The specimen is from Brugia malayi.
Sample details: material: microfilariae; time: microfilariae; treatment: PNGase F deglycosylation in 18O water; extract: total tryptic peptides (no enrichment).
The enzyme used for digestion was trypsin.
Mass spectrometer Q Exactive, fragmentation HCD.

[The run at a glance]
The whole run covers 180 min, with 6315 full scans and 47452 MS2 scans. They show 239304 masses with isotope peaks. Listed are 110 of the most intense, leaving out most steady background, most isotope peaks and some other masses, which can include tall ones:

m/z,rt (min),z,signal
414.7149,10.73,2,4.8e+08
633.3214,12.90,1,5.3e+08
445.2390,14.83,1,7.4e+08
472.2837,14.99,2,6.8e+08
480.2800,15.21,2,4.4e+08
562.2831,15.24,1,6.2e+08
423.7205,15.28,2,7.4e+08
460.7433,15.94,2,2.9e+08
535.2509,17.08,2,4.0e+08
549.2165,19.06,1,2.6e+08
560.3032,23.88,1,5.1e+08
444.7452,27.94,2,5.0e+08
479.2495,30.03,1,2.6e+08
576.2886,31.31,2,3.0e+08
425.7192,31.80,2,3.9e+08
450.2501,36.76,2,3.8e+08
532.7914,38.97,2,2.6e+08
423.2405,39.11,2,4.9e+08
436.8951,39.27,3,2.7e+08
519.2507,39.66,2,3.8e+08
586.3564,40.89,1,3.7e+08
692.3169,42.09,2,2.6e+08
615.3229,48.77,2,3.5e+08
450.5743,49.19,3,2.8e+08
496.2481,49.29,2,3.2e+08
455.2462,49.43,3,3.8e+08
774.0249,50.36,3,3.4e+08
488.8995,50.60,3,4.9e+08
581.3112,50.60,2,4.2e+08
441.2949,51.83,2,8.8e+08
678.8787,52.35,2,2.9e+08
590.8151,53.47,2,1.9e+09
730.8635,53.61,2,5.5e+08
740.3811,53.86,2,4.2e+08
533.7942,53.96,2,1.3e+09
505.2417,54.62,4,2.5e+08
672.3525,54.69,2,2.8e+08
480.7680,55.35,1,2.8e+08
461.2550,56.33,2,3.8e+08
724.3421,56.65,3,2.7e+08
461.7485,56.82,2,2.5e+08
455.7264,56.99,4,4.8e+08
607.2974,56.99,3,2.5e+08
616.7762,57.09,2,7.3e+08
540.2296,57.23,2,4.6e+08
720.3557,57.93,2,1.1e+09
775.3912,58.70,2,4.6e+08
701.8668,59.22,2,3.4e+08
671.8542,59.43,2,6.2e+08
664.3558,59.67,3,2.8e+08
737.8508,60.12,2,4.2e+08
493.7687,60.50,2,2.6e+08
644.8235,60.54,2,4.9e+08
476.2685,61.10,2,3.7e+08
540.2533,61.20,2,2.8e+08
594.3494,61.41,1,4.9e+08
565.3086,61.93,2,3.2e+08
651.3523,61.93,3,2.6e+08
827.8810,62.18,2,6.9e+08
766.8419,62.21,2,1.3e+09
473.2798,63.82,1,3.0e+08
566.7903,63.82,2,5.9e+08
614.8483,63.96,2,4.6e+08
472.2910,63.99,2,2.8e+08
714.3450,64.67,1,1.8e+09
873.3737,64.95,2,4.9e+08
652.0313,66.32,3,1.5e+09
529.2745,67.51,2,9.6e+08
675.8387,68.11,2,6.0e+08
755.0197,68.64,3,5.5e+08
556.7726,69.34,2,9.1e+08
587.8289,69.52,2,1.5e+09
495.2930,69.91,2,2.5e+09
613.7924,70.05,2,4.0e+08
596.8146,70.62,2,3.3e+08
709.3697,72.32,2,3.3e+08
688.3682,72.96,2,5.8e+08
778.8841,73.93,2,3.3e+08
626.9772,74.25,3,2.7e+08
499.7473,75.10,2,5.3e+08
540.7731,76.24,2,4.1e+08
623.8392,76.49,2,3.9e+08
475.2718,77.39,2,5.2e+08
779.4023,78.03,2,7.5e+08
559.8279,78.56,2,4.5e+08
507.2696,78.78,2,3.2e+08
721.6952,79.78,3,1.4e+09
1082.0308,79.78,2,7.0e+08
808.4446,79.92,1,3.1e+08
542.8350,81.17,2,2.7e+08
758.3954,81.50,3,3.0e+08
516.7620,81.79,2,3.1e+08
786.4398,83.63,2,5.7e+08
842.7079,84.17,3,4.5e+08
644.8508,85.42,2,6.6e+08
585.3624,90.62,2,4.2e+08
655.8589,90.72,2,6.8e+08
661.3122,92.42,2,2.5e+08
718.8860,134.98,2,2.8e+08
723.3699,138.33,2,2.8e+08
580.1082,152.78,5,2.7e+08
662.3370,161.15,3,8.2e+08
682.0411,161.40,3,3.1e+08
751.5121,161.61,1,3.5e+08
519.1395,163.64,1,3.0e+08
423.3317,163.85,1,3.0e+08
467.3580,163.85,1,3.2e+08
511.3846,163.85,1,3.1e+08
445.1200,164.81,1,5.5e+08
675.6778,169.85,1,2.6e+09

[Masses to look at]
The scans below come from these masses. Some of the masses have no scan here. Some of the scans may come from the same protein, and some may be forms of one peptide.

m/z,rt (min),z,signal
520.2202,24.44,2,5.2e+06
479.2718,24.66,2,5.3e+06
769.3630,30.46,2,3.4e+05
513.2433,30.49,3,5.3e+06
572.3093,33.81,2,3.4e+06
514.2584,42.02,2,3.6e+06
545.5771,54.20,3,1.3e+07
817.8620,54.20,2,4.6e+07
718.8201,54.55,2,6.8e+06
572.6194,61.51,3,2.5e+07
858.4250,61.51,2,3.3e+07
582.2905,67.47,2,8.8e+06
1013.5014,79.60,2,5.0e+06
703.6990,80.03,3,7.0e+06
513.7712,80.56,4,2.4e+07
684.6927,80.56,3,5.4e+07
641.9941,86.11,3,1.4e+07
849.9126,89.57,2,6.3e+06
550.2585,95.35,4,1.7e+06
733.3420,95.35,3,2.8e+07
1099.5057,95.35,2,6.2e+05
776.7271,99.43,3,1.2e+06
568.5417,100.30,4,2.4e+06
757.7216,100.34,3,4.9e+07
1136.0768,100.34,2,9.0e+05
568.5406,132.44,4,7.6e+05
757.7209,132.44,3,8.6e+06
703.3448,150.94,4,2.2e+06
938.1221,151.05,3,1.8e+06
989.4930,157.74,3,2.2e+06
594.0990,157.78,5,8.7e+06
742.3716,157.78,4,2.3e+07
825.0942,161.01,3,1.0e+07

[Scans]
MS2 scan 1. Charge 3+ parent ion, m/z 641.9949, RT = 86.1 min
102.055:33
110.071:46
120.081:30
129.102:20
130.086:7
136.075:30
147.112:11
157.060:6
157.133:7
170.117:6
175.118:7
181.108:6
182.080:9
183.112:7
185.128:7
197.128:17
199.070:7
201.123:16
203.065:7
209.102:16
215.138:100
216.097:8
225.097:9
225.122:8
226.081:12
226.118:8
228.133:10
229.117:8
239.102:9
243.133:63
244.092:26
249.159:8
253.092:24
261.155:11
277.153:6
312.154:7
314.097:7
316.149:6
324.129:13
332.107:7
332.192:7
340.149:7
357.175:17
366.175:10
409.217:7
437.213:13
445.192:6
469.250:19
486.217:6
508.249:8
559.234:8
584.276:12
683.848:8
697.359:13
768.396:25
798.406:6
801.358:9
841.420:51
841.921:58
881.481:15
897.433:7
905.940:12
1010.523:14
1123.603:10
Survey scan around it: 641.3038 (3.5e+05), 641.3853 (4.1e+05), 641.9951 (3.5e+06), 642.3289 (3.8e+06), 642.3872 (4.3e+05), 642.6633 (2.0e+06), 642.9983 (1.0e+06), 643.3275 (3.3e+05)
Assigned peaks: 147.112 y1+, 261.155 y2+, 332.192 y3+, 469.250 y4+, 584.276 y5+, 697.359 y6+, 768.396 y7+, 881.481 y8+, 1010.523 y9+, 1123.603 y10+, 683.848 y12++, 841.420 y15++, 905.940 y16++, 243.133 b2+, 445.192 b4+, 801.358 b7+, 129.102 y1-H2O+, 130.086 y1-NH3+, 225.122 b2-H2O+, 312.154 b3-H2O+, 215.138 a2+, 157.133 IA-CO internal, 181.108 HA-CO internal, 185.128 IA internal, 201.123 DI-CO internal, 203.065 SD internal, 209.102 HA internal, 216.097 NE-CO internal, 225.097 DH-CO internal, 226.081 NE-H2O internal, 228.133 IN internal, 229.117 DI internal, 244.092 NE internal, 253.092 DH internal, 314.097 ESD-H2O internal, 316.149 SDI internal, 324.129 DHA internal, 332.107 ESD internal, 357.175 INE internal, 366.175 LDH internal, 437.213 ALDH internal, 486.217 NELE internal, 102.055 E immonium, 110.071 H immonium, 841.921 y15++ iso1
Possible sequences:
- LESDINELEIALDHANK: 99%

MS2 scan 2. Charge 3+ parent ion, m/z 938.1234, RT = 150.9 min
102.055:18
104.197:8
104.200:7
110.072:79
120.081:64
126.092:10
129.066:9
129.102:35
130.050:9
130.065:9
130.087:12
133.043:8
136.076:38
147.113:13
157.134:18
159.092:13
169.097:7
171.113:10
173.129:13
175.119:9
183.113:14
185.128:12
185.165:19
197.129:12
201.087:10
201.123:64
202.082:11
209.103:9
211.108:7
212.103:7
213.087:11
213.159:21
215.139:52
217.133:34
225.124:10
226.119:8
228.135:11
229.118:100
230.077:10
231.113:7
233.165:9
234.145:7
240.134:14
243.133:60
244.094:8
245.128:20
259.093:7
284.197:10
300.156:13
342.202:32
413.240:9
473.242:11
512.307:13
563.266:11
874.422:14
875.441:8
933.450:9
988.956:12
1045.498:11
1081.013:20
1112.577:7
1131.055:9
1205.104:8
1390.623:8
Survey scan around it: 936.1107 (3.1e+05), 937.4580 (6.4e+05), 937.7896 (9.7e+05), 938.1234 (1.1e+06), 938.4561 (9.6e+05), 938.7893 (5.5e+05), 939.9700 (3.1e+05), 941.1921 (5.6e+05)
Assigned peaks: 147.113 y1+, 234.145 y2+, 563.266 y5+, 933.450 y9+, 243.133 b2+, 1112.577 b9+, 129.102 y1-H2O+, 130.087 y1-NH3+, 225.124 b2-H2O+, 215.139 a2+, 300.156 ALD internal, 102.055 E immonium, 110.072 H immonium
Possible sequences:
- LEIEKEELQHALDEAEGALEAEESK at M+2: 70%

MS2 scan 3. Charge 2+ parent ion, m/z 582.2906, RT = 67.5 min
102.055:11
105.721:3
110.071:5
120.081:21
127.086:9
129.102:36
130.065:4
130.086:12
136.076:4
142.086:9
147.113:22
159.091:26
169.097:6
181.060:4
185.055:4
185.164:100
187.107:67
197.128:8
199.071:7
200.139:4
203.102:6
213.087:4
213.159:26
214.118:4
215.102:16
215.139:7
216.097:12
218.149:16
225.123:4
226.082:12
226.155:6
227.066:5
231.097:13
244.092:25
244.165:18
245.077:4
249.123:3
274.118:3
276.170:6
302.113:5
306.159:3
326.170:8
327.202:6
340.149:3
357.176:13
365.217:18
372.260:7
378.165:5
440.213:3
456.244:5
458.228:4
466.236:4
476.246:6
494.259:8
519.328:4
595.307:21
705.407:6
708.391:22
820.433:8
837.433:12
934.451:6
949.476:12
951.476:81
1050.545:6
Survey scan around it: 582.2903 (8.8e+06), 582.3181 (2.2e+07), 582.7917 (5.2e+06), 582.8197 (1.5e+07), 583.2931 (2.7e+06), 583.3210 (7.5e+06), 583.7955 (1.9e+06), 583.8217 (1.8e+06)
Assigned peaks: 147.113 y1+, 244.165 y2+, 372.260 y3+, 519.328 y4+, 705.407 y5+, 820.433 y6+, 949.476 y7+, 215.102 b2+, 129.102 y1-H2O+, 130.086 y1-NH3+, 226.155 y2-H2O+, 466.236 y7-H2O++, 187.107 a2+, 102.055 E immonium, 120.081 F immonium, 159.091 W immonium
Possible sequences:
- DVEDWFKPK: 99%

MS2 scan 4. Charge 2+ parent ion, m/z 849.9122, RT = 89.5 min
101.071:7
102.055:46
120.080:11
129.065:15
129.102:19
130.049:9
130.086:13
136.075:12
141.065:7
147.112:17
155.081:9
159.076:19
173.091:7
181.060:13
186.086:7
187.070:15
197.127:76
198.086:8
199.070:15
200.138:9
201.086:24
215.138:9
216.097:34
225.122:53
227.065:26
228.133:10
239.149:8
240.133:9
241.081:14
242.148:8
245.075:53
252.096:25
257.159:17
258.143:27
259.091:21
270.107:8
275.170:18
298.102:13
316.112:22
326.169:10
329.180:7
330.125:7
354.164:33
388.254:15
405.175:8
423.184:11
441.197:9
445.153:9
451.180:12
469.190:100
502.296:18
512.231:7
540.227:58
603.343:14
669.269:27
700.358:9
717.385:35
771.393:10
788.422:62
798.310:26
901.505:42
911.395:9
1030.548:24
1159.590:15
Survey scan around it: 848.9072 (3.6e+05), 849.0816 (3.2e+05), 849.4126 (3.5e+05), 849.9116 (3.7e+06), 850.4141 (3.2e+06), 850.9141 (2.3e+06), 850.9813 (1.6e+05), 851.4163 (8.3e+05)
Assigned peaks: 147.112 y1+, 275.170 y2+, 388.254 y3+, 502.296 y4+, 603.343 y5+, 717.385 y6+, 788.422 y7+, 901.505 y8+, 1030.548 y9+, 1159.590 y10+, 225.122 b2+, 354.164 b3+, 469.190 b4+, 540.227 b5+, 669.269 b6+, 798.310 b7+, 911.395 b8+, 129.102 y1-H2O+, 130.086 y1-NH3+, 257.159 y2-H2O+, 258.143 y2-NH3+, 700.358 y6-NH3+, 771.393 y7-NH3+, 451.180 b4-H2O+, 197.127 a2+, 326.169 a3+, 441.197 a4+, 512.231 a5+, 159.076 DA-CO internal, 173.091 AE-CO internal, 186.086 AN internal, 187.070 DA internal, 198.086 NT-H2O internal, 200.138 NL-CO internal, 201.086 AE internal, 216.097 NT internal, 227.065 ED-H2O internal, 228.133 NL internal, 241.081 EE-H2O internal, 242.148 LQ internal, 245.075 ED internal, 259.091 EE internal, 298.102 EDA-H2O internal, 316.112 EDA internal, 329.180 TNL internal, 445.153 EDAE internal, 101.071 Q immonium, 102.055 E immonium
Possible sequences:
- [Gln->pyro-Glu]-QLEDAEELANTNLQK: 99%

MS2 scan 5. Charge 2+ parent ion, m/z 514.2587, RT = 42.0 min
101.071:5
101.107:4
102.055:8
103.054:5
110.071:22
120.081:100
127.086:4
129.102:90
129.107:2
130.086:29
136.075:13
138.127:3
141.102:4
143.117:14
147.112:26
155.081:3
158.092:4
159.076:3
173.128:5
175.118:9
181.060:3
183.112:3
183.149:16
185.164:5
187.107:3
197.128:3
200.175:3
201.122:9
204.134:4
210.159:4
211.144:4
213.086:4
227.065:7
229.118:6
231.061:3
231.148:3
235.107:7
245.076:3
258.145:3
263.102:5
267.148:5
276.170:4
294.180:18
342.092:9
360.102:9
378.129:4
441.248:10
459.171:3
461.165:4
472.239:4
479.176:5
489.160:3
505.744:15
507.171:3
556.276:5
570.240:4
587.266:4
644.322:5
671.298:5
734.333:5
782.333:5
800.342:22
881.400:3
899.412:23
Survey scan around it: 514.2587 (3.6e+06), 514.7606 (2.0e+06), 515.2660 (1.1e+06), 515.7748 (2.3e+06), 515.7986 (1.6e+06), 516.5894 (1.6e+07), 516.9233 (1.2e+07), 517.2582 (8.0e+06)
Assigned peaks: 147.112 y1+, 294.180 y2+, 441.248 y3+, 556.276 y4+, 671.298 y5+, 800.342 y6+, 899.412 y7+, 472.239 b4+, 587.266 b5+, 734.333 b6+, 881.400 b7+, 129.102 y1-H2O+, 130.086 y1-NH3+, 276.170 y2-H2O+, 782.333 y6-H2O+, 210.159 b2-H2O+, 211.144 b2-NH3+, 570.240 b5-NH3+, 101.107 a1+, 200.175 a2+, 505.744 parent-NH3++, 201.122 VE-CO internal, 227.065 ED-H2O internal, 229.118 VE internal, 231.061 DD internal, 235.107 DF-CO internal, 245.076 ED internal, 263.102 DF internal, 342.092 EDD-H2O internal, 360.102 EDD internal, 378.129 DDF internal, 459.171 VEDD internal, 507.171 EDDF internal, 102.055 E immonium, 120.081 F immonium
Possible sequences:
- KVEDDFFK: 99%

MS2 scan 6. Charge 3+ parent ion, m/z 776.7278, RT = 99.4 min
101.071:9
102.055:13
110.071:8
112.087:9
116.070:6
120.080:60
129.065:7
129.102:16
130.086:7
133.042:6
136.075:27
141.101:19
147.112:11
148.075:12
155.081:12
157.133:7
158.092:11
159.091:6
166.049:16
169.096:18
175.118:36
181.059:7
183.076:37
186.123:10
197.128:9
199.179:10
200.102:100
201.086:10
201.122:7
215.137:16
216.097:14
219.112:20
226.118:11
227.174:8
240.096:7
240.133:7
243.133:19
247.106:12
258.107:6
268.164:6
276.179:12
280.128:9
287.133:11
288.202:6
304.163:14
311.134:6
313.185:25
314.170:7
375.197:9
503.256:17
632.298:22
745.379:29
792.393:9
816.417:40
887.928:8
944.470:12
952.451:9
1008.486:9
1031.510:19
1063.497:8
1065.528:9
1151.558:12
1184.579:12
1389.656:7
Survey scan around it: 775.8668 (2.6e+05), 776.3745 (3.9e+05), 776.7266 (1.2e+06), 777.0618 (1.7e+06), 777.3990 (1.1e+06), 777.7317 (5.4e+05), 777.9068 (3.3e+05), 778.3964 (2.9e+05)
Assigned peaks: 175.118 y1+, 304.163 y2+, 375.197 y3+, 503.256 y4+, 632.298 y5+, 745.379 y6+, 816.417 y7+, 944.470 y8+, 1031.510 y9+, 1008.486 y17++, 200.102 b2+, 313.185 b3+, 1184.579 b10+, 792.393 b14++, 158.092 y1-NH3+, 287.133 y2-NH3+, 183.076 b2-NH3+, 199.179 IL-CO internal, 201.086 EA internal, 201.122 IS internal, 215.137 LE-CO internal, 216.097 SQ internal, 227.174 IL internal, 240.096 EQ-H2O internal, 243.133 LE internal, 258.107 EQ internal, 314.170 LEA internal, 101.071 Q immonium, 102.055 E immonium, 112.087 R-NH3 immonium
Possible sequences:
- AQILEAEK[Carbamidomethyl]DEISQALEQAER: 45%
- AQILE[Carbamidomethyl]AEKDEISQALEQAER: 10%
- AQILEAE[Carbamidomethyl]KDEISQALEQAER: 10%
- AQILEAEKDE[Carbamidomethyl]ISQALEQAER: 10%

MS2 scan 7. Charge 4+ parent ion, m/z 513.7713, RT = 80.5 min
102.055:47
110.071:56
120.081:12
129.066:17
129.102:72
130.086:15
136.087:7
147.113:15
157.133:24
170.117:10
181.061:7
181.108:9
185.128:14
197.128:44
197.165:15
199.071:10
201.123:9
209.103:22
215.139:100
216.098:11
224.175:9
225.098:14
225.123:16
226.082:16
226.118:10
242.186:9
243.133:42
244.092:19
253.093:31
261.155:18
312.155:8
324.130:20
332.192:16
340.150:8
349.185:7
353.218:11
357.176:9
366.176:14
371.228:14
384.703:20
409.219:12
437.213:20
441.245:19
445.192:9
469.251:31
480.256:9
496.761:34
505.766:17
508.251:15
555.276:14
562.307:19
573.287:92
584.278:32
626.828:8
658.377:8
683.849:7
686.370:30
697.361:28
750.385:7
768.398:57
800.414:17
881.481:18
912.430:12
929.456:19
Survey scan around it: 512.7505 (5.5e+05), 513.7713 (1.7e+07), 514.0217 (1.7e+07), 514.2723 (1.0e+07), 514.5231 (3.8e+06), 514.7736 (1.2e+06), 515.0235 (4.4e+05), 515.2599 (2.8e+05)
Against scan 1, this peptide measures about 128.09 Da heavier. Recurring here: scan 1's y2+, y3+, y4+, y5+, y6+, y7+, y8+ and y12++. Shifted by that mass: that scan's b2+ to 371.228 (b3+ here), b4+ to 573.287 (b5+ here), b7+ to 929.456 (b8+ here).
Assigned peaks: 147.113 y1+, 261.155 y2+, 332.192 y3+, 469.251 y4+, 584.278 y5+, 697.361 y6+, 349.185 y6++, 768.398 y7+, 384.703 y7++, 881.481 y8+, 441.245 y8++, 505.766 y9++, 562.307 y10++, 626.828 y11++, 683.849 y12++, 242.186 b2+, 371.228 b3+, 573.287 b5+, 686.370 b6+, 800.414 b7+, 929.456 b8+, 129.102 y1-H2O+, 130.086 y1-NH3+, 750.385 y7-H2O+, 496.761 y9-H2O++, 224.175 b2-H2O+, 353.218 b3-H2O+, 555.276 b5-H2O+, 912.430 b8-NH3+, 658.377 a6+, 157.133 IA-CO internal, 181.108 HA-CO internal, 185.128 IA internal, 209.103 HA internal, 215.139 LE-CO internal, 216.098 NE-CO internal, 225.098 DH-CO internal, 225.123 LE-H2O internal, 226.082 NE-H2O internal, 243.133 LE internal, 244.092 NE internal, 253.093 DH internal, 324.130 DHA internal, 357.176 INE internal, 366.176 LDH internal, 437.213 ALDH internal, 445.192 LESD internal, 102.055 E immonium, 110.071 H immonium
Possible sequences:
- KLESDINELEIALDHANK: 99%

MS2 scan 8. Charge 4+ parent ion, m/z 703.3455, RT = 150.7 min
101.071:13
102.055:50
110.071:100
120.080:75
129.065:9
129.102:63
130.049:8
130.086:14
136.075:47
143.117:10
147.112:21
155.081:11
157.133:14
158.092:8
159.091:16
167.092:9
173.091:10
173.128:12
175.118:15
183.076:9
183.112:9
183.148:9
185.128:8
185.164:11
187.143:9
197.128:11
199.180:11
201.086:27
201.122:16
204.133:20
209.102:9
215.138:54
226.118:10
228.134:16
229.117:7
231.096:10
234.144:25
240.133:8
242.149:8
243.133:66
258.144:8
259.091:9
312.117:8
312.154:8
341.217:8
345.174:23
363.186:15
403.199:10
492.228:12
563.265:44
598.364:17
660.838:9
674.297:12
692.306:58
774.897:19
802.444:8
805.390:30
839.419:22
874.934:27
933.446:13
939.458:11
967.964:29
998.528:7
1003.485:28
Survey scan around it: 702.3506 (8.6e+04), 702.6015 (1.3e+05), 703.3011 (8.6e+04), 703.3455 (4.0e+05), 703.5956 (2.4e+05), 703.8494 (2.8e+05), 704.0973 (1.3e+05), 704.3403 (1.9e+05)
Assigned peaks: 147.112 y1+, 234.144 y2+, 363.186 y3+, 492.228 y4+, 563.265 y5+, 692.306 y6+, 805.390 y7+, 403.199 y7++, 933.446 y9+, 243.133 b2+, 660.838 b11++, 774.897 b13++, 839.419 b14++, 874.934 b15++, 939.458 b16++, 967.964 b17++, 1003.485 b18++, 129.102 y1-H2O+, 130.086 y1-NH3+, 345.174 y3-H2O+, 173.091 y3-H2O++, 674.297 y6-H2O+, 215.138 a2+, 129.065 GA internal, 157.133 AL-CO internal, 183.076 EA-H2O internal, 185.128 AL internal, 201.086 EA internal, 201.122 LD-CO internal, 209.102 HA internal, 229.117 LD internal, 231.096 EE-CO internal, 240.133 EK-H2O internal, 242.149 LQ internal, 258.144 EK internal, 259.091 EE internal, 101.071 Q immonium, 102.055 E immonium, 110.071 H immonium
Possible sequences:
- LEIEKEELQHALDEAEGALEAEESK: 99%

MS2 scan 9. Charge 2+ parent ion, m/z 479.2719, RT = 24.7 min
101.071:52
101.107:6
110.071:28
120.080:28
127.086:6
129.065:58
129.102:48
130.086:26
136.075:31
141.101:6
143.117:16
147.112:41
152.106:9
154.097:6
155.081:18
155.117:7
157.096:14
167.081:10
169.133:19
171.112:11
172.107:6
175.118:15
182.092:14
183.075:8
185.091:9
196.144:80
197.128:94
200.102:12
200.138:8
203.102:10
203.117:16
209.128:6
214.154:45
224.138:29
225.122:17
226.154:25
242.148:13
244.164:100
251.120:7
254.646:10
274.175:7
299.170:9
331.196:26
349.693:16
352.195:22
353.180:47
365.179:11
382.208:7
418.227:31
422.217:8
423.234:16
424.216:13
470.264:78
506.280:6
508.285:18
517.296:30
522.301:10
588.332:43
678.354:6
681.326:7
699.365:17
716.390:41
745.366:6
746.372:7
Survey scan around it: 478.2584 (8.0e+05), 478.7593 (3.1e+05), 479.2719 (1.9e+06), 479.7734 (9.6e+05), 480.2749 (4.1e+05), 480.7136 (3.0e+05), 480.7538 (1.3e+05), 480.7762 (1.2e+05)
Assigned peaks: 147.112 y1+, 244.164 y2+, 331.196 y3+, 418.227 y4+, 517.296 y5+, 588.332 y6+, 716.390 y7+, 242.148 b2+, 129.102 y1-H2O+, 130.086 y1-NH3+, 226.154 y2-H2O+, 699.365 y7-NH3+, 349.693 y7-H2O++, 224.138 b2-H2O+, 225.122 b2-NH3+, 352.195 b3-H2O+, 353.180 b3-NH3+, 423.234 b4-H2O+, 424.216 b4-NH3+, 522.301 b5-H2O+, 101.071 a1+, 214.154 a2+, 470.264 parent-H2O++, 143.117 AV-CO internal, 157.096 SP-CO internal, 167.081 SP-H2O internal, 171.112 AV internal, 172.107 QA-CO internal, 185.091 SP internal, 200.102 QA internal, 299.170 QAV internal, 101.107 K immonium
Possible sequences:
- QIQAVSSPK: 99%

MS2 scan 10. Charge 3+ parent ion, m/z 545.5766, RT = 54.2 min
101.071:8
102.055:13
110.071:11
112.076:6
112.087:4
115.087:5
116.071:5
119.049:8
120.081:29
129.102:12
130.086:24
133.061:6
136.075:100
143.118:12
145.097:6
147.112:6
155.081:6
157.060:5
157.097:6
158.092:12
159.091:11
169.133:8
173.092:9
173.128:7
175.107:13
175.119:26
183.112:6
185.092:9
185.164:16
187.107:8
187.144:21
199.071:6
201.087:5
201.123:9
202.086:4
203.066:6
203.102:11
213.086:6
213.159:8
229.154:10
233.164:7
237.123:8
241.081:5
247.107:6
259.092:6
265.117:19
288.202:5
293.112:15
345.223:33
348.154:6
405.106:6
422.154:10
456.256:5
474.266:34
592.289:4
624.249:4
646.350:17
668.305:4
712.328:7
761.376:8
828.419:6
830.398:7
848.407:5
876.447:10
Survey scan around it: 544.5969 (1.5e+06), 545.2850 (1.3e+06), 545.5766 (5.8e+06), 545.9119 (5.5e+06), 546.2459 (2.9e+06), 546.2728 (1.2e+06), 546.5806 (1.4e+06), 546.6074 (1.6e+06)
Assigned peaks: 175.119 y1+, 288.202 y2+, 345.223 y3+, 474.266 y4+, 646.350 y6+, 761.376 y7+, 848.407 y8+, 203.102 b2+, 624.249 b5+, 158.092 y1-NH3+, 456.256 y4-H2O+, 830.398 y8-H2O+, 185.092 b2-H2O+, 348.154 b3-H2O+, 175.107 a2+, 145.097 TA-CO internal, 155.081 TA-H2O internal, 173.092 TA internal, 201.087 AE internal, 203.066 SD internal, 237.123 TY-CO internal, 241.081 EE-H2O internal, 247.107 TY-H2O internal, 259.092 EE internal, 265.117 TY internal, 293.112 YE internal, 422.154 YEE internal, 102.055 E immonium, 112.087 R-NH3 immonium, 136.075 Y immonium
Possible sequences:
- TTYEEYSDTAEGLR: 99%

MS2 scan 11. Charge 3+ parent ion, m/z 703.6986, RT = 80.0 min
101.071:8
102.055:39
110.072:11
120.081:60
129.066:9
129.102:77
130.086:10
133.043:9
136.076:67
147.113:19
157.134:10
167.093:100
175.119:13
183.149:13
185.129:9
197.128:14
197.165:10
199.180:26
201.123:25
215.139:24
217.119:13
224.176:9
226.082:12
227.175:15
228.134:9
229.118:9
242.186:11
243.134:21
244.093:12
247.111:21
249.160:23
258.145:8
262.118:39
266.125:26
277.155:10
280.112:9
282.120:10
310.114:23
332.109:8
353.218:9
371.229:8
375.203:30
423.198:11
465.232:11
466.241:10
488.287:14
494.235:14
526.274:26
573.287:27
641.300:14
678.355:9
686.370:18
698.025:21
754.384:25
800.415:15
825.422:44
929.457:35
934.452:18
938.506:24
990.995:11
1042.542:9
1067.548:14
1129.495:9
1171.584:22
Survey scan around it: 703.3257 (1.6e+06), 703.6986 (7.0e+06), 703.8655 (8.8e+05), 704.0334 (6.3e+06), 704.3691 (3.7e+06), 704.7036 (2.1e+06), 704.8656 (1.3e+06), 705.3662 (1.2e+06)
Compared with scan 7, the neutral mass is about 57.02 Da heavier. Recurring here: scan 7's b2+, b3+, b5+, b6+, b7+, b8+ and y1+. Shifted by that mass: scan 7's y4+ to 526.274, y5+ to 641.300, y6+ to 754.384, y7+ to 825.422, y8+ to 938.506.
Assigned peaks: 147.113 y1+, 526.274 y4+, 641.300 y5+, 754.384 y6+, 825.422 y7+, 938.506 y8+, 1067.548 y9+, 934.452 y16++, 990.995 y17++, 242.186 b2+, 371.229 b3+, 573.287 b5+, 686.370 b6+, 800.415 b7+, 929.457 b8+, 465.232 b8++, 1042.542 b9+, 1171.584 b10+, 678.355 b12++, 129.102 y1-H2O+, 130.086 y1-NH3+, 224.176 b2-H2O+, 353.218 b3-H2O+, 698.025 parent-NH3+++, 332.109 ESD internal, 423.198 LDH[Carbamidomethyl] internal, 494.235 ALDH[Carbamidomethyl] internal, 102.055 E immonium, 110.072 H immonium
Possible sequences:
- KLESDINELEIALDH[Carbamidomethyl]ANK: 70%

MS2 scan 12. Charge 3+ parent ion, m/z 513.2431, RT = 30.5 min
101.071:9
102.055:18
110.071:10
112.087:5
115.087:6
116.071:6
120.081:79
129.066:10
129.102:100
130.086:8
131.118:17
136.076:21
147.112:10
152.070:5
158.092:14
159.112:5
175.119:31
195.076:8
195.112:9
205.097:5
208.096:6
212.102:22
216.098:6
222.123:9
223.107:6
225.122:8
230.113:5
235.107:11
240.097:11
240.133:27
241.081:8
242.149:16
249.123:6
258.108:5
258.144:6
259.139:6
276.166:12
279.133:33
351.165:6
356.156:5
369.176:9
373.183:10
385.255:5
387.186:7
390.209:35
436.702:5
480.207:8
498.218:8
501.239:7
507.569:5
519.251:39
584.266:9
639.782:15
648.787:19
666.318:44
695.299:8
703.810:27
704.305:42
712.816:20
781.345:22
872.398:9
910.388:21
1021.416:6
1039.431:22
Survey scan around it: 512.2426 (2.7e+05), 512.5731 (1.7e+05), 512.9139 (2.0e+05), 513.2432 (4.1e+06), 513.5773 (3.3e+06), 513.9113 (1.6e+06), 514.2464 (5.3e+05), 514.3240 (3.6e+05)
Assigned peaks: 175.119 y1+, 276.166 y2+, 390.209 y3+, 519.251 y4+, 666.318 y5+, 781.345 y6+, 910.388 y7+, 1039.431 y8+, 584.266 y9++, 648.787 y10++, 712.816 y11++, 242.149 b2+, 872.398 b7+, 436.702 b7++, 158.092 y1-NH3+, 259.139 y2-NH3+, 373.183 y3-NH3+, 501.239 y4-H2O+, 1021.416 y8-H2O+, 639.782 y10-H2O++, 703.810 y11-H2O++, 704.305 y11-NH3++, 225.122 b2-NH3+, 507.569 parent-NH3+++, 216.098 NT internal, 230.113 QE-CO internal, 240.097 QE-H2O internal, 240.133 EK-H2O internal, 258.108 QE internal, 258.144 EK internal, 369.176 EKE-H2O internal, 387.186 EKE internal, 101.071 Q immonium, 102.055 E immonium, 112.087 R-NH3 immonium, 120.081 F immonium
Possible sequences:
- IQEKEEDFENTR: 99%

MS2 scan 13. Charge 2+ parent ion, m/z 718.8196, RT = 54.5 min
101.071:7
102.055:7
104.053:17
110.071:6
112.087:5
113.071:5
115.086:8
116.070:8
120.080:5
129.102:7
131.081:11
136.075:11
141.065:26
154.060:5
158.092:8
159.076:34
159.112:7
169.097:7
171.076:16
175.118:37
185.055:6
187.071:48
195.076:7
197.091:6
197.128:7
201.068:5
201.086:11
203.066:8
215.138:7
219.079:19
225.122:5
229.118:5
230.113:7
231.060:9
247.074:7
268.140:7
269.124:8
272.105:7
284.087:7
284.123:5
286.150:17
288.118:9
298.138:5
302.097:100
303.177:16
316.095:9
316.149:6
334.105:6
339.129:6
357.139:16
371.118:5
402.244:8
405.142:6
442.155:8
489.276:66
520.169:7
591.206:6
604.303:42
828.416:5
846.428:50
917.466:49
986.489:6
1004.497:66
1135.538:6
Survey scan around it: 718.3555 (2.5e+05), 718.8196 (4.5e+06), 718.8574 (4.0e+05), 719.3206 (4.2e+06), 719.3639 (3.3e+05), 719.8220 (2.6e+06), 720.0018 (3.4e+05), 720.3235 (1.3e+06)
Assigned peaks: 175.118 y1+, 303.177 y2+, 402.244 y3+, 489.276 y4+, 604.303 y5+, 846.428 y7+, 917.466 y8+, 1004.497 y9+, 1135.538 y10+, 187.071 b2+, 302.097 b3+, 520.169 b5+, 591.206 b6+, 158.092 y1-NH3+, 286.150 y2-NH3+, 828.416 y7-H2O+, 986.489 y9-H2O+, 284.087 b3-H2O+, 159.076 a2+, 185.055 DS-H2O internal, 201.068 MS-H2O internal, 201.086 AE internal, 203.066 DS internal, 219.079 MS internal, 229.118 LD internal, 231.060 DD internal, 247.074 DM internal, 288.118 SAE internal, 298.138 LDS-H2O internal, 316.095 DMS-H2O internal, 316.149 LDS internal, 334.105 DMS internal, 405.142 DMSA internal, 101.071 Q immonium, 102.055 E immonium, 104.053 M immonium, 112.087 R-NH3 immonium
Possible sequences:
- ADDMSAELDSVQR: 99%

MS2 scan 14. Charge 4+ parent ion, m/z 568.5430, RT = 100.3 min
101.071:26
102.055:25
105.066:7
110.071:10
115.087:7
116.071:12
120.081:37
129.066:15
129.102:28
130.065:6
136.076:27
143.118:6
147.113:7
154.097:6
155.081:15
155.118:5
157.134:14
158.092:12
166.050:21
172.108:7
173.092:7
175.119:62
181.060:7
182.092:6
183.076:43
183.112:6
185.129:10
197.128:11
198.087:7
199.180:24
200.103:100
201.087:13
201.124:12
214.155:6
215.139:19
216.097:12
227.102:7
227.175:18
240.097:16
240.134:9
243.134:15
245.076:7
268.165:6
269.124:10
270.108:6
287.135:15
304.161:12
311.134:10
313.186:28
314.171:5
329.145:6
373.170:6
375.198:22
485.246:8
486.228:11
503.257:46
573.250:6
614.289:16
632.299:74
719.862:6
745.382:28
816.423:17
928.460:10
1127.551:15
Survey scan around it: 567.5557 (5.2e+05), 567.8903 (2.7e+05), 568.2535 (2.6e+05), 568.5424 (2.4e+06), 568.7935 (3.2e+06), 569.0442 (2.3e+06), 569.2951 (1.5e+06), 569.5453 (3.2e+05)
Assigned peaks: 175.119 y1+, 304.161 y2+, 375.198 y3+, 503.257 y4+, 632.299 y5+, 745.382 y6+, 816.423 y7+, 200.103 b2+, 313.186 b3+, 1127.551 b10+, 158.092 y1-NH3+, 287.135 y2-NH3+, 485.246 y4-H2O+, 486.228 y4-NH3+, 614.289 y5-H2O+, 182.092 b2-H2O+, 183.076 b2-NH3+, 719.862 b13-NH3++, 172.108 a2+, 157.134 AL-CO internal, 173.092 EA-CO internal, 183.112 IS-H2O internal, 185.129 AL internal, 198.087 SQ-H2O internal, 199.180 IL-CO internal, 201.087 EA internal, 201.124 IS internal, 215.139 LE-CO internal, 216.097 SQ internal, 227.175 IL internal, 243.134 LE internal, 245.076 DE internal, 311.134 EQA-H2O internal, 314.171 LEA internal, 329.145 EQA internal, 373.170 EKD internal, 101.071 Q immonium, 102.055 E immonium
Possible sequences:
- AQILEAEKDEISQALEQAER: 99%

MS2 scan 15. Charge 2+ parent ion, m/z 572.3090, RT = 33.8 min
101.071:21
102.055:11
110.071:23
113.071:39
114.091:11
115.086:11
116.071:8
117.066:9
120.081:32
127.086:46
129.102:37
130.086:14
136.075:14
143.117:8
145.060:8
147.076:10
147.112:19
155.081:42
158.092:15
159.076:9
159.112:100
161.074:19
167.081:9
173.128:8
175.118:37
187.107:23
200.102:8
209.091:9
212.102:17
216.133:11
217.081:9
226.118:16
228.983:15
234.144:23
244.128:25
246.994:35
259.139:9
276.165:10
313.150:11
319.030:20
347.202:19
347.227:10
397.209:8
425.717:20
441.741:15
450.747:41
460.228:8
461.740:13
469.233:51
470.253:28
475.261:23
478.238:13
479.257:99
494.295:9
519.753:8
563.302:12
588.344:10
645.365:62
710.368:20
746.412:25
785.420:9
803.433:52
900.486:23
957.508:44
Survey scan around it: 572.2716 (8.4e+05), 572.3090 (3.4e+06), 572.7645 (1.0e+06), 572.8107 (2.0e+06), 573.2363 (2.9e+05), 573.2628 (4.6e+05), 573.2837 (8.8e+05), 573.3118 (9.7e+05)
Assigned peaks: 175.118 y1+, 276.165 y2+, 347.202 y3+, 475.261 y4+, 588.344 y5+, 645.365 y6+, 746.412 y7+, 803.433 y8+, 900.486 y9+, 450.747 y9++, 957.508 y10+, 479.257 y10++, 187.107 b2+, 244.128 b3+, 158.092 y1-NH3+, 259.139 y2-NH3+, 785.420 y8-H2O+, 441.741 y9-H2O++, 470.253 y10-H2O++, 226.118 b3-H2O+, 159.112 a2+, 216.133 a3+, 563.302 parent-H2O++, 127.086 GP-CO internal, 155.081 GP internal, 159.076 GT internal, 200.102 QA internal, 212.102 GPG internal, 313.150 GPGT internal, 101.071 Q immonium
Possible sequences:
- SVGPGTGLQATR: 99%

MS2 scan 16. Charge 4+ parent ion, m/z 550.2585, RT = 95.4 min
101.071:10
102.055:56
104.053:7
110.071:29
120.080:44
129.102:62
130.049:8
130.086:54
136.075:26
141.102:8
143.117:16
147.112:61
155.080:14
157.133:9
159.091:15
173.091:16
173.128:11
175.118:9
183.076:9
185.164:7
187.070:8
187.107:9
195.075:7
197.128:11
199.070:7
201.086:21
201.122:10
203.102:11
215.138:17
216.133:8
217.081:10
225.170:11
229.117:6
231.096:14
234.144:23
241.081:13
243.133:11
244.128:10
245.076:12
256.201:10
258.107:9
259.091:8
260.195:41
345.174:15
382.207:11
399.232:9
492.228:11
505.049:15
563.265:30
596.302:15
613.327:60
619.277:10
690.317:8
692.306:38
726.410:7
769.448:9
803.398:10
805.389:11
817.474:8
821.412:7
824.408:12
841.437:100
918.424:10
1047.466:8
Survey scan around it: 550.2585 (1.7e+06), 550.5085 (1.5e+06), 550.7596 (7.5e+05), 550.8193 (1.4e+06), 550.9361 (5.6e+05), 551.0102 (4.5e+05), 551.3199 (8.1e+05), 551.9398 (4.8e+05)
Against scan 8, the neutral mass is about 612.35 Da lighter. The peaks in common include that scan's y1+, y2+, y4+, y5+, y6+ and y7+.
Assigned peaks: 147.112 y1+, 234.144 y2+, 492.228 y4+, 563.265 y5+, 692.306 y6+, 805.389 y7+, 259.091 b2+, 821.412 b7+, 129.102 y1-H2O+, 130.086 y1-NH3+, 216.133 y2-H2O+, 345.174 y3-H2O+, 173.091 y3-H2O++, 241.081 b2-H2O+, 619.277 b5-H2O+, 803.398 b7-H2O+, 1047.466 b9-H2O+, 102.055 a1+, 231.096 a2+, 258.107 AEG internal, 101.071 Q immonium, 110.071 H immonium
Possible sequences:
- EELQHALDEAEGALEAEESK: 99%
Probably mixed in: RLEVDIDIK, 2+, precursor 550.82. Ions: 260.195 y2+, 399.232 b3+, 613.327 b5+, 726.410 b6+, 841.437 b7+

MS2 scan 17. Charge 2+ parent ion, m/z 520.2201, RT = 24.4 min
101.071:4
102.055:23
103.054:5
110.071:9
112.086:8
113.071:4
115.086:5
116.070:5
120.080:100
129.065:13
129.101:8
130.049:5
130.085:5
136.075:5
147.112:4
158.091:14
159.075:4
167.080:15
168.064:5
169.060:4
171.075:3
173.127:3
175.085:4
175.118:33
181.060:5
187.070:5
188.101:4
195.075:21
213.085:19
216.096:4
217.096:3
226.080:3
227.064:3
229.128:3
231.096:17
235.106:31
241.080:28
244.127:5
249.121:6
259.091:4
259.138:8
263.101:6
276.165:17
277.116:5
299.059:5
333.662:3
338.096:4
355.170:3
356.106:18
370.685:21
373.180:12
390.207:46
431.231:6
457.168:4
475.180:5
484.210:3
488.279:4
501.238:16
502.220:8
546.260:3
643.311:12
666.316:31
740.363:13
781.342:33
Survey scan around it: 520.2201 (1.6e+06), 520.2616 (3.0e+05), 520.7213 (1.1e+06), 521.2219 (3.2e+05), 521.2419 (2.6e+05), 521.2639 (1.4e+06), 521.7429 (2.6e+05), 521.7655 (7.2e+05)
Relative to scan 12, this peptide measures about 498.28 Da lighter. Recurring here: that scan's y1+, y2+, y3+, y5+ and y6+.
Assigned peaks: 175.118 y1+, 276.165 y2+, 390.207 y3+, 666.316 y5+, 333.662 y5++, 781.342 y6+, 259.091 b2+, 158.091 y1-NH3+, 259.138 y2-NH3+, 373.180 y3-NH3+, 501.238 y4-H2O+, 502.220 y4-NH3+, 241.080 b2-H2O+, 356.106 b3-H2O+, 102.055 a1+, 231.096 a2+, 188.101 NT-CO internal, 216.096 NT internal, 235.106 DF-CO internal, 249.121 FE-CO internal, 263.101 DF internal, 277.116 FE internal, 112.086 R-NH3 immonium, 120.080 F immonium
Possible sequences:
- EEDFENTR: 98%

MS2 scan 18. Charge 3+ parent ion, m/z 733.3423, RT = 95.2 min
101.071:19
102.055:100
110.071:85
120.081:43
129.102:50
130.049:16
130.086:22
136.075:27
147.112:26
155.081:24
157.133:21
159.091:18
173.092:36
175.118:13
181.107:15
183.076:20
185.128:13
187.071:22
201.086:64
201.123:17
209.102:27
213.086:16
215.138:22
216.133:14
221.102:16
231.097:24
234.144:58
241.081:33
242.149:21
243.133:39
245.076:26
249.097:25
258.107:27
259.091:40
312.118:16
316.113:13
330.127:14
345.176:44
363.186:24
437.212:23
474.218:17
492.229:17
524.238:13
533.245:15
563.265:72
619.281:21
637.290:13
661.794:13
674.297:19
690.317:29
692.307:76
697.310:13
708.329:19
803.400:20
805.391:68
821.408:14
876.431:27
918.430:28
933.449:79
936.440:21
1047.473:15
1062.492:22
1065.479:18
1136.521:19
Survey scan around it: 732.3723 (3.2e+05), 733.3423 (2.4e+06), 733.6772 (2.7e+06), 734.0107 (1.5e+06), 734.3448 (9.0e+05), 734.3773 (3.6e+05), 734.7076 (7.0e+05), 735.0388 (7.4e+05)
The same neutral mass as scan 16, in a different charge state and at about the same time. The peaks in common include that scan's b2+, b7+, y1+, y2+, y4+, y5+, y6+ and y7+.
Assigned peaks: 147.112 y1+, 234.144 y2+, 363.186 y3+, 492.229 y4+, 563.265 y5+, 692.307 y6+, 805.391 y7+, 876.431 y8+, 933.449 y9+, 1062.492 y10+, 259.091 b2+, 637.290 b5+, 708.329 b6+, 821.408 b7+, 936.440 b8+, 1065.479 b9+, 533.245 b9++, 1136.521 b10+, 661.794 b12++, 697.310 b13++, 129.102 y1-H2O+, 130.086 y1-NH3+, 216.133 y2-H2O+, 345.176 y3-H2O+, 173.092 y3-H2O++, 474.218 y4-H2O+, 674.297 y6-H2O+, 241.081 b2-H2O+, 619.281 b5-H2O+, 690.317 b6-H2O+, 803.400 b7-H2O+, 1047.473 b9-H2O+, 524.238 b9-H2O++, 102.055 a1+, 231.097 a2+, 157.133 AL-CO internal, 181.107 HA-CO internal, 183.076 EA-H2O internal, 185.128 AL internal, 187.071 EG internal, 201.086 EA internal, 209.102 HA internal, 215.138 EL-CO internal, 242.149 LQ internal, 243.133 EL internal, 245.076 DE internal, 258.107 AEG internal, 312.118 EAE-H2O internal, 316.113 DEA internal, 330.127 EAE internal, 437.212 HALD internal, 101.071 Q immonium, 110.071 H immonium
Possible sequences:
- EELQHALDEAEGALEAEESK: 99%

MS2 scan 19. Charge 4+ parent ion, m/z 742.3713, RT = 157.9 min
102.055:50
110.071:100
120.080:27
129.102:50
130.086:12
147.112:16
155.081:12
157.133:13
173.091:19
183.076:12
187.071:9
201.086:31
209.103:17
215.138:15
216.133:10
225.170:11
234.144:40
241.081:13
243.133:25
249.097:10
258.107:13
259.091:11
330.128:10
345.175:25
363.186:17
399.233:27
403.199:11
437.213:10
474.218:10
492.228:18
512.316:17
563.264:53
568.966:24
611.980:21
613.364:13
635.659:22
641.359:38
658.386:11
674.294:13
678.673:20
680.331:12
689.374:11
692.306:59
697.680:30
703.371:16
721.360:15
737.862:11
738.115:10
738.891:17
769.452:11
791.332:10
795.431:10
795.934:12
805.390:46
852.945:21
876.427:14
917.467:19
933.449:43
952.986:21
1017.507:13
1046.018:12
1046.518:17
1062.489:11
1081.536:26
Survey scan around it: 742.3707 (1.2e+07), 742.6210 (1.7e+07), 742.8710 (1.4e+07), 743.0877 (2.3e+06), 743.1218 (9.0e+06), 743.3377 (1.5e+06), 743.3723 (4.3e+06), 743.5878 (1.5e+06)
Against scan 8, this peptide measures about 156.10 Da heavier. The peaks in common include that scan's y2+, y3+, y4+, y5+, y6+, y7+, y7++ and y9+. Moved by the same mass, divided by the ion's charge: scan 8's b2+ to 399.233 (b3+ here), b11++ to 738.891 (b12++ here), b13++ to 852.945 (b14++ here), b14++ to 917.467 (b15++ here), b15++ to 952.986 (b16++ here).
Assigned peaks: 147.112 y1+, 234.144 y2+, 363.186 y3+, 492.228 y4+, 563.264 y5+, 692.306 y6+, 805.390 y7+, 403.199 y7++, 876.427 y8+, 933.449 y9+, 1062.489 y10+, 399.233 b3+, 512.316 b4+, 641.359 b5+, 769.452 b6+, 703.371 b11++, 738.891 b12++, 795.431 b13++, 852.945 b14++, 568.966 b14+++, 917.467 b15++, 611.980 b15+++, 952.986 b16++, 635.659 b16+++, 1017.507 b17++, 678.673 b17+++, 1046.018 b18++, 697.680 b18+++, 1081.536 b19++, 721.360 b19+++, 129.102 y1-H2O+, 130.086 y1-NH3+, 216.133 y2-H2O+, 345.175 y3-H2O+, 173.091 y3-H2O++, 474.218 y4-H2O+, 674.294 y6-H2O+, 613.364 a5+, 737.862 parent-H2O++++, 738.115 parent-NH3++++, 183.076 EA-H2O internal, 187.071 EG internal, 201.086 EA internal, 209.103 HA internal, 215.138 LE-CO internal, 241.081 EE-H2O internal, 243.133 LE internal, 258.107 AEG internal, 259.091 EE internal, 330.128 EAE internal, 437.213 HALD internal, 102.055 E immonium, 110.071 H immonium, 795.934 b13++ iso1, 1046.518 b18++ iso1
Possible sequences:
- RLEIEKEELQHALDEAEGALEAEESK: 99%

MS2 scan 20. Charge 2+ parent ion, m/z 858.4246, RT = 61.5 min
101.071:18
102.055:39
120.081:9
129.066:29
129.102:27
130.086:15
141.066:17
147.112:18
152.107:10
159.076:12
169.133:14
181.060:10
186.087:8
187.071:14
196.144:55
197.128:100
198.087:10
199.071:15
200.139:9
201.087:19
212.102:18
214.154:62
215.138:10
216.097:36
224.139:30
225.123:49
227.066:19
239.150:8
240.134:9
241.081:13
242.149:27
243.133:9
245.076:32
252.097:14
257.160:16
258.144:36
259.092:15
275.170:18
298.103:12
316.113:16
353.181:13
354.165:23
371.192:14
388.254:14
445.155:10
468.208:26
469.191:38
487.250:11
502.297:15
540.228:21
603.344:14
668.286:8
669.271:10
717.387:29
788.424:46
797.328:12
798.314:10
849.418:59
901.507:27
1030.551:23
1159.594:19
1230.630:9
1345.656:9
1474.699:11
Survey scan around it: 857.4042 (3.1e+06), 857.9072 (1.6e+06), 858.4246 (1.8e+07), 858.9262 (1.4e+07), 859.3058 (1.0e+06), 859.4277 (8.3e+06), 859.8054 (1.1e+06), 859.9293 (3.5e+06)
Relative to scan 4, the neutral mass is about 17.02 Da heavier. The peaks in common include that scan's y3+, y4+, y5+, y6+, y7+, y8+, y9+ and y10+. Moved by the same mass: that scan's b2+ to 242.149, b3+ to 371.192.
Assigned peaks: 147.112 y1+, 275.170 y2+, 388.254 y3+, 502.297 y4+, 603.344 y5+, 717.387 y6+, 788.424 y7+, 901.507 y8+, 1030.551 y9+, 1159.594 y10+, 1230.630 y11+, 1345.656 y12+, 1474.699 y13+, 242.149 b2+, 371.192 b3+, 129.102 y1-H2O+, 130.086 y1-NH3+, 257.160 y2-H2O+, 258.144 y2-NH3+, 224.139 b2-H2O+, 225.123 b2-NH3+, 353.181 b3-H2O+, 354.165 b3-NH3+, 468.208 b4-H2O+, 469.191 b4-NH3+, 540.228 b5-NH3+, 668.286 b6-H2O+, 669.271 b6-NH3+, 797.328 b7-H2O+, 798.314 b7-NH3+, 101.071 a1+, 214.154 a2+, 849.418 parent-H2O++, 159.076 DA-CO internal, 186.087 AN internal, 187.071 DA internal, 198.087 NT-H2O internal, 201.087 AE internal, 215.138 LE-CO internal, 216.097 NT internal, 227.066 ED-H2O internal, 241.081 EE-H2O internal, 243.133 LE internal, 245.076 ED internal, 259.092 EE internal, 298.103 EDA-H2O internal, 316.113 EDA internal, 445.155 EDAE internal, 102.055 E immonium
Possible sequences:
- QLEDAEELANTNLQK: 99%

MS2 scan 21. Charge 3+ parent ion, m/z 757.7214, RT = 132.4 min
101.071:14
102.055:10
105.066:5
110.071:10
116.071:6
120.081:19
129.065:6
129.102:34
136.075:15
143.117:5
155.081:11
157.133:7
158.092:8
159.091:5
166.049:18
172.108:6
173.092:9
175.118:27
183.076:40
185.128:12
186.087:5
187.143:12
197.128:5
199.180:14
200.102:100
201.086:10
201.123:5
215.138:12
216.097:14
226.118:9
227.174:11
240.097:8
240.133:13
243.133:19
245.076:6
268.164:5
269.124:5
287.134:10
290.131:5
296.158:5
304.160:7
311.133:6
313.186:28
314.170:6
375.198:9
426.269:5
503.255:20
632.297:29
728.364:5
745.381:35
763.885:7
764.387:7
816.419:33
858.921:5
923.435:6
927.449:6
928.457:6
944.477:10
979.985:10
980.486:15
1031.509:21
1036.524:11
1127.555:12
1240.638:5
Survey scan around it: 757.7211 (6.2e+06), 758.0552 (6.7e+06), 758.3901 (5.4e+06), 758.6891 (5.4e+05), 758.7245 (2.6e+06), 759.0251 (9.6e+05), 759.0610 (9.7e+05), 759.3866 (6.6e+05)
Same neutral mass as scan 14, in a different charge state, but 32 min later. The peaks in common include that scan's b10+, y1+, y2+, y3+, y4+, y5+, y6+ and y7+.
Assigned peaks: 175.118 y1+, 304.160 y2+, 375.198 y3+, 503.255 y4+, 632.297 y5+, 745.381 y6+, 816.419 y7+, 944.477 y8+, 1031.509 y9+, 858.921 y15++, 923.435 y16++, 979.985 y17++, 1036.524 y18++, 200.102 b2+, 313.186 b3+, 426.269 b4+, 1127.555 b10+, 1240.638 b11+, 728.364 b13++, 763.885 b14++, 158.092 y1-NH3+, 287.134 y2-NH3+, 927.449 y8-NH3+, 183.076 b2-NH3+, 296.158 b3-NH3+, 172.108 a2+, 157.133 AL-CO internal, 173.092 EA-CO internal, 185.128 AL internal, 199.180 IL-CO internal, 201.086 EA internal, 201.123 IS internal, 215.138 LE-CO internal, 216.097 SQ internal, 227.174 IL internal, 243.133 LE internal, 245.076 DE internal, 314.170 LEA internal, 101.071 Q immonium, 102.055 E immonium, 764.387 b14++ iso1, 928.457 y8-NH3+ iso1, 980.486 y17++ iso1
Possible sequences:
- AQILEAEKDEISQALEQAER: 99%

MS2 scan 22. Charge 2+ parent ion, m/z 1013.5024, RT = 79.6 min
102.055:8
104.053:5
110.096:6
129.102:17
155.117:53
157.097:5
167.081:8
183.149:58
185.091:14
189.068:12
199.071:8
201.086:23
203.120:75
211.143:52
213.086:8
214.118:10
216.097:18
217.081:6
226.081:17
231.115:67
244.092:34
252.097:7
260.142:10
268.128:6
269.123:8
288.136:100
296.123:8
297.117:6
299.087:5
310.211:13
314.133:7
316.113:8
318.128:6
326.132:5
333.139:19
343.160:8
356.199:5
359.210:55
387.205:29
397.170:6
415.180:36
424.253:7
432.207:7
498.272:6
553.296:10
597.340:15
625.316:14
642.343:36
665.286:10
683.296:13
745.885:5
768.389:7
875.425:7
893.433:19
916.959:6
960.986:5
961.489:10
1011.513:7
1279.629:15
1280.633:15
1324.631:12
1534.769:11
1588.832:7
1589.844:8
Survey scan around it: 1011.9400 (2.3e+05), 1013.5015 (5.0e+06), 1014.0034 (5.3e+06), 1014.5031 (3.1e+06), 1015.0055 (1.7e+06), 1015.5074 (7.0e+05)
Assigned peaks: none
Possible sequences: no confident match

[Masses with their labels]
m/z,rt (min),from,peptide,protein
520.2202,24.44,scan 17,EEDFENTR,"Myosin heavy chain B (MHC B), putative (A0A4E9FJB5)"
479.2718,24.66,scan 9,QIQAVSSPK,"Bm12899, isoform a (A0A1I9G5Y9)"
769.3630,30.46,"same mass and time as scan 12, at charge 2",IQEKEEDFENTR,"Myosin heavy chain B (MHC B), putative (A0A4E9FJB5)"
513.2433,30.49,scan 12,IQEKEEDFENTR,"Myosin heavy chain B (MHC B), putative (A0A4E9FJB5)"
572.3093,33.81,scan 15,SVGPGTGLQATR,"Myosin heavy chain B (MHC B), putative (A0A4E9FJB5)"
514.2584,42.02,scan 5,KVEDDFFK,"Bm12899, isoform a (A0A1I9G5Y9)"
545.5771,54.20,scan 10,TTYEEYSDTAEGLR,"Myosin heavy chain B (MHC B), putative (A0A4E9FJB5)"
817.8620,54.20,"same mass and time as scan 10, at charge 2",TTYEEYSDTAEGLR,"Myosin heavy chain B (MHC B), putative (A0A4E9FJB5)"
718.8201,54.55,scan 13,ADDMSAELDSVQR,"Myosin heavy chain B (MHC B), putative (A0A4E9FJB5)"
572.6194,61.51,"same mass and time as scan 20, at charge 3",QLEDAEELANTNLQK,"Myosin heavy chain B (MHC B), putative (A0A4E9FJB5)"
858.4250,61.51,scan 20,QLEDAEELANTNLQK,"Myosin heavy chain B (MHC B), putative (A0A4E9FJB5)"
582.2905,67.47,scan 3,DVEDWFKPK,"Bm12899, isoform a (A0A1I9G5Y9)"
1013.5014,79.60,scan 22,no label,-
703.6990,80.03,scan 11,KLESDINELEIALDH[Carbamidomethyl]ANK (uncertain),"Myosin heavy chain B (MHC B), putative (A0A4E9FJB5), if the peptide is right"
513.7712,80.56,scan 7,KLESDINELEIALDHANK,"Myosin heavy chain B (MHC B), putative (A0A4E9FJB5)"
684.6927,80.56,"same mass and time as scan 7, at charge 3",KLESDINELEIALDHANK,"Myosin heavy chain B (MHC B), putative (A0A4E9FJB5)"
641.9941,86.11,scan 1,LESDINELEIALDHANK,"Myosin heavy chain B (MHC B), putative (A0A4E9FJB5)"
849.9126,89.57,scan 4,[Gln->pyro-Glu]-QLEDAEELANTNLQK,"Myosin heavy chain B (MHC B), putative (A0A4E9FJB5)"
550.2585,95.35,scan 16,EELQHALDEAEGALEAEESK,"Myosin heavy chain B (MHC B), putative (A0A4E9FJB5)"
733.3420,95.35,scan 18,EELQHALDEAEGALEAEESK,"Myosin heavy chain B (MHC B), putative (A0A4E9FJB5)"
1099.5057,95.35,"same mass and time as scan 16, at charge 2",EELQHALDEAEGALEAEESK,"Myosin heavy chain B (MHC B), putative (A0A4E9FJB5)"
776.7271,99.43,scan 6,AQILEAEK[Carbamidomethyl]DEISQALEQAER (only a guess),"Myosin heavy chain B (MHC B), putative (A0A4E9FJB5), if the peptide is right"
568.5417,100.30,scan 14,AQILEAEKDEISQALEQAER,"Myosin heavy chain B (MHC B), putative (A0A4E9FJB5)"
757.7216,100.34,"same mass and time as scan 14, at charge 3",AQILEAEKDEISQALEQAER,"Myosin heavy chain B (MHC B), putative (A0A4E9FJB5)"
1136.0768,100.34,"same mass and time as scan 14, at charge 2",AQILEAEKDEISQALEQAER,"Myosin heavy chain B (MHC B), putative (A0A4E9FJB5)"
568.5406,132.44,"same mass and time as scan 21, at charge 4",AQILEAEKDEISQALEQAER,"Myosin heavy chain B (MHC B), putative (A0A4E9FJB5)"
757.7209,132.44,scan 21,AQILEAEKDEISQALEQAER,"Myosin heavy chain B (MHC B), putative (A0A4E9FJB5)"
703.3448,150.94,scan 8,LEIEKEELQHALDEAEGALEAEESK,"Myosin heavy chain B (MHC B), putative (A0A4E9FJB5)"
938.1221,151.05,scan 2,LEIEKEELQHALDEAEGALEAEESK at M+2 (uncertain),"Myosin heavy chain B (MHC B), putative (A0A4E9FJB5), if the peptide is right"
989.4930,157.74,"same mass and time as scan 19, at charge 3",RLEIEKEELQHALDEAEGALEAEESK,"Myosin heavy chain B (MHC B), putative (A0A4E9FJB5)"
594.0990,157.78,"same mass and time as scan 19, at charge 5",RLEIEKEELQHALDEAEGALEAEESK,"Myosin heavy chain B (MHC B), putative (A0A4E9FJB5)"
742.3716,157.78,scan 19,RLEIEKEELQHALDEAEGALEAEESK,"Myosin heavy chain B (MHC B), putative (A0A4E9FJB5)"
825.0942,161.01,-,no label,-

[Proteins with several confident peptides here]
- Scans 1, 4, 7, 8, 10, 12, 13, 14, 15, 16, 17, 18, 19, 20 and 21: 12 peptides of Myosin heavy chain B (MHC B), putative (Bm3307, A0A4E9FJB5). These scans cover residues 1474-1486, 1500-1513, 1546-1571, 1590-1601, 1631-1648, 1692-1711, 1895-1909 and 1943-1954 of its 1970 residues. Scans 2, 6 and 11 may belong here too.
- Scans 3, 5 and 9: 3 peptides of Bm12899, isoform a (Bm12899, A0A1I9G5Y9). These scans cover residues 28-36 and 64-80 of its 84 residues.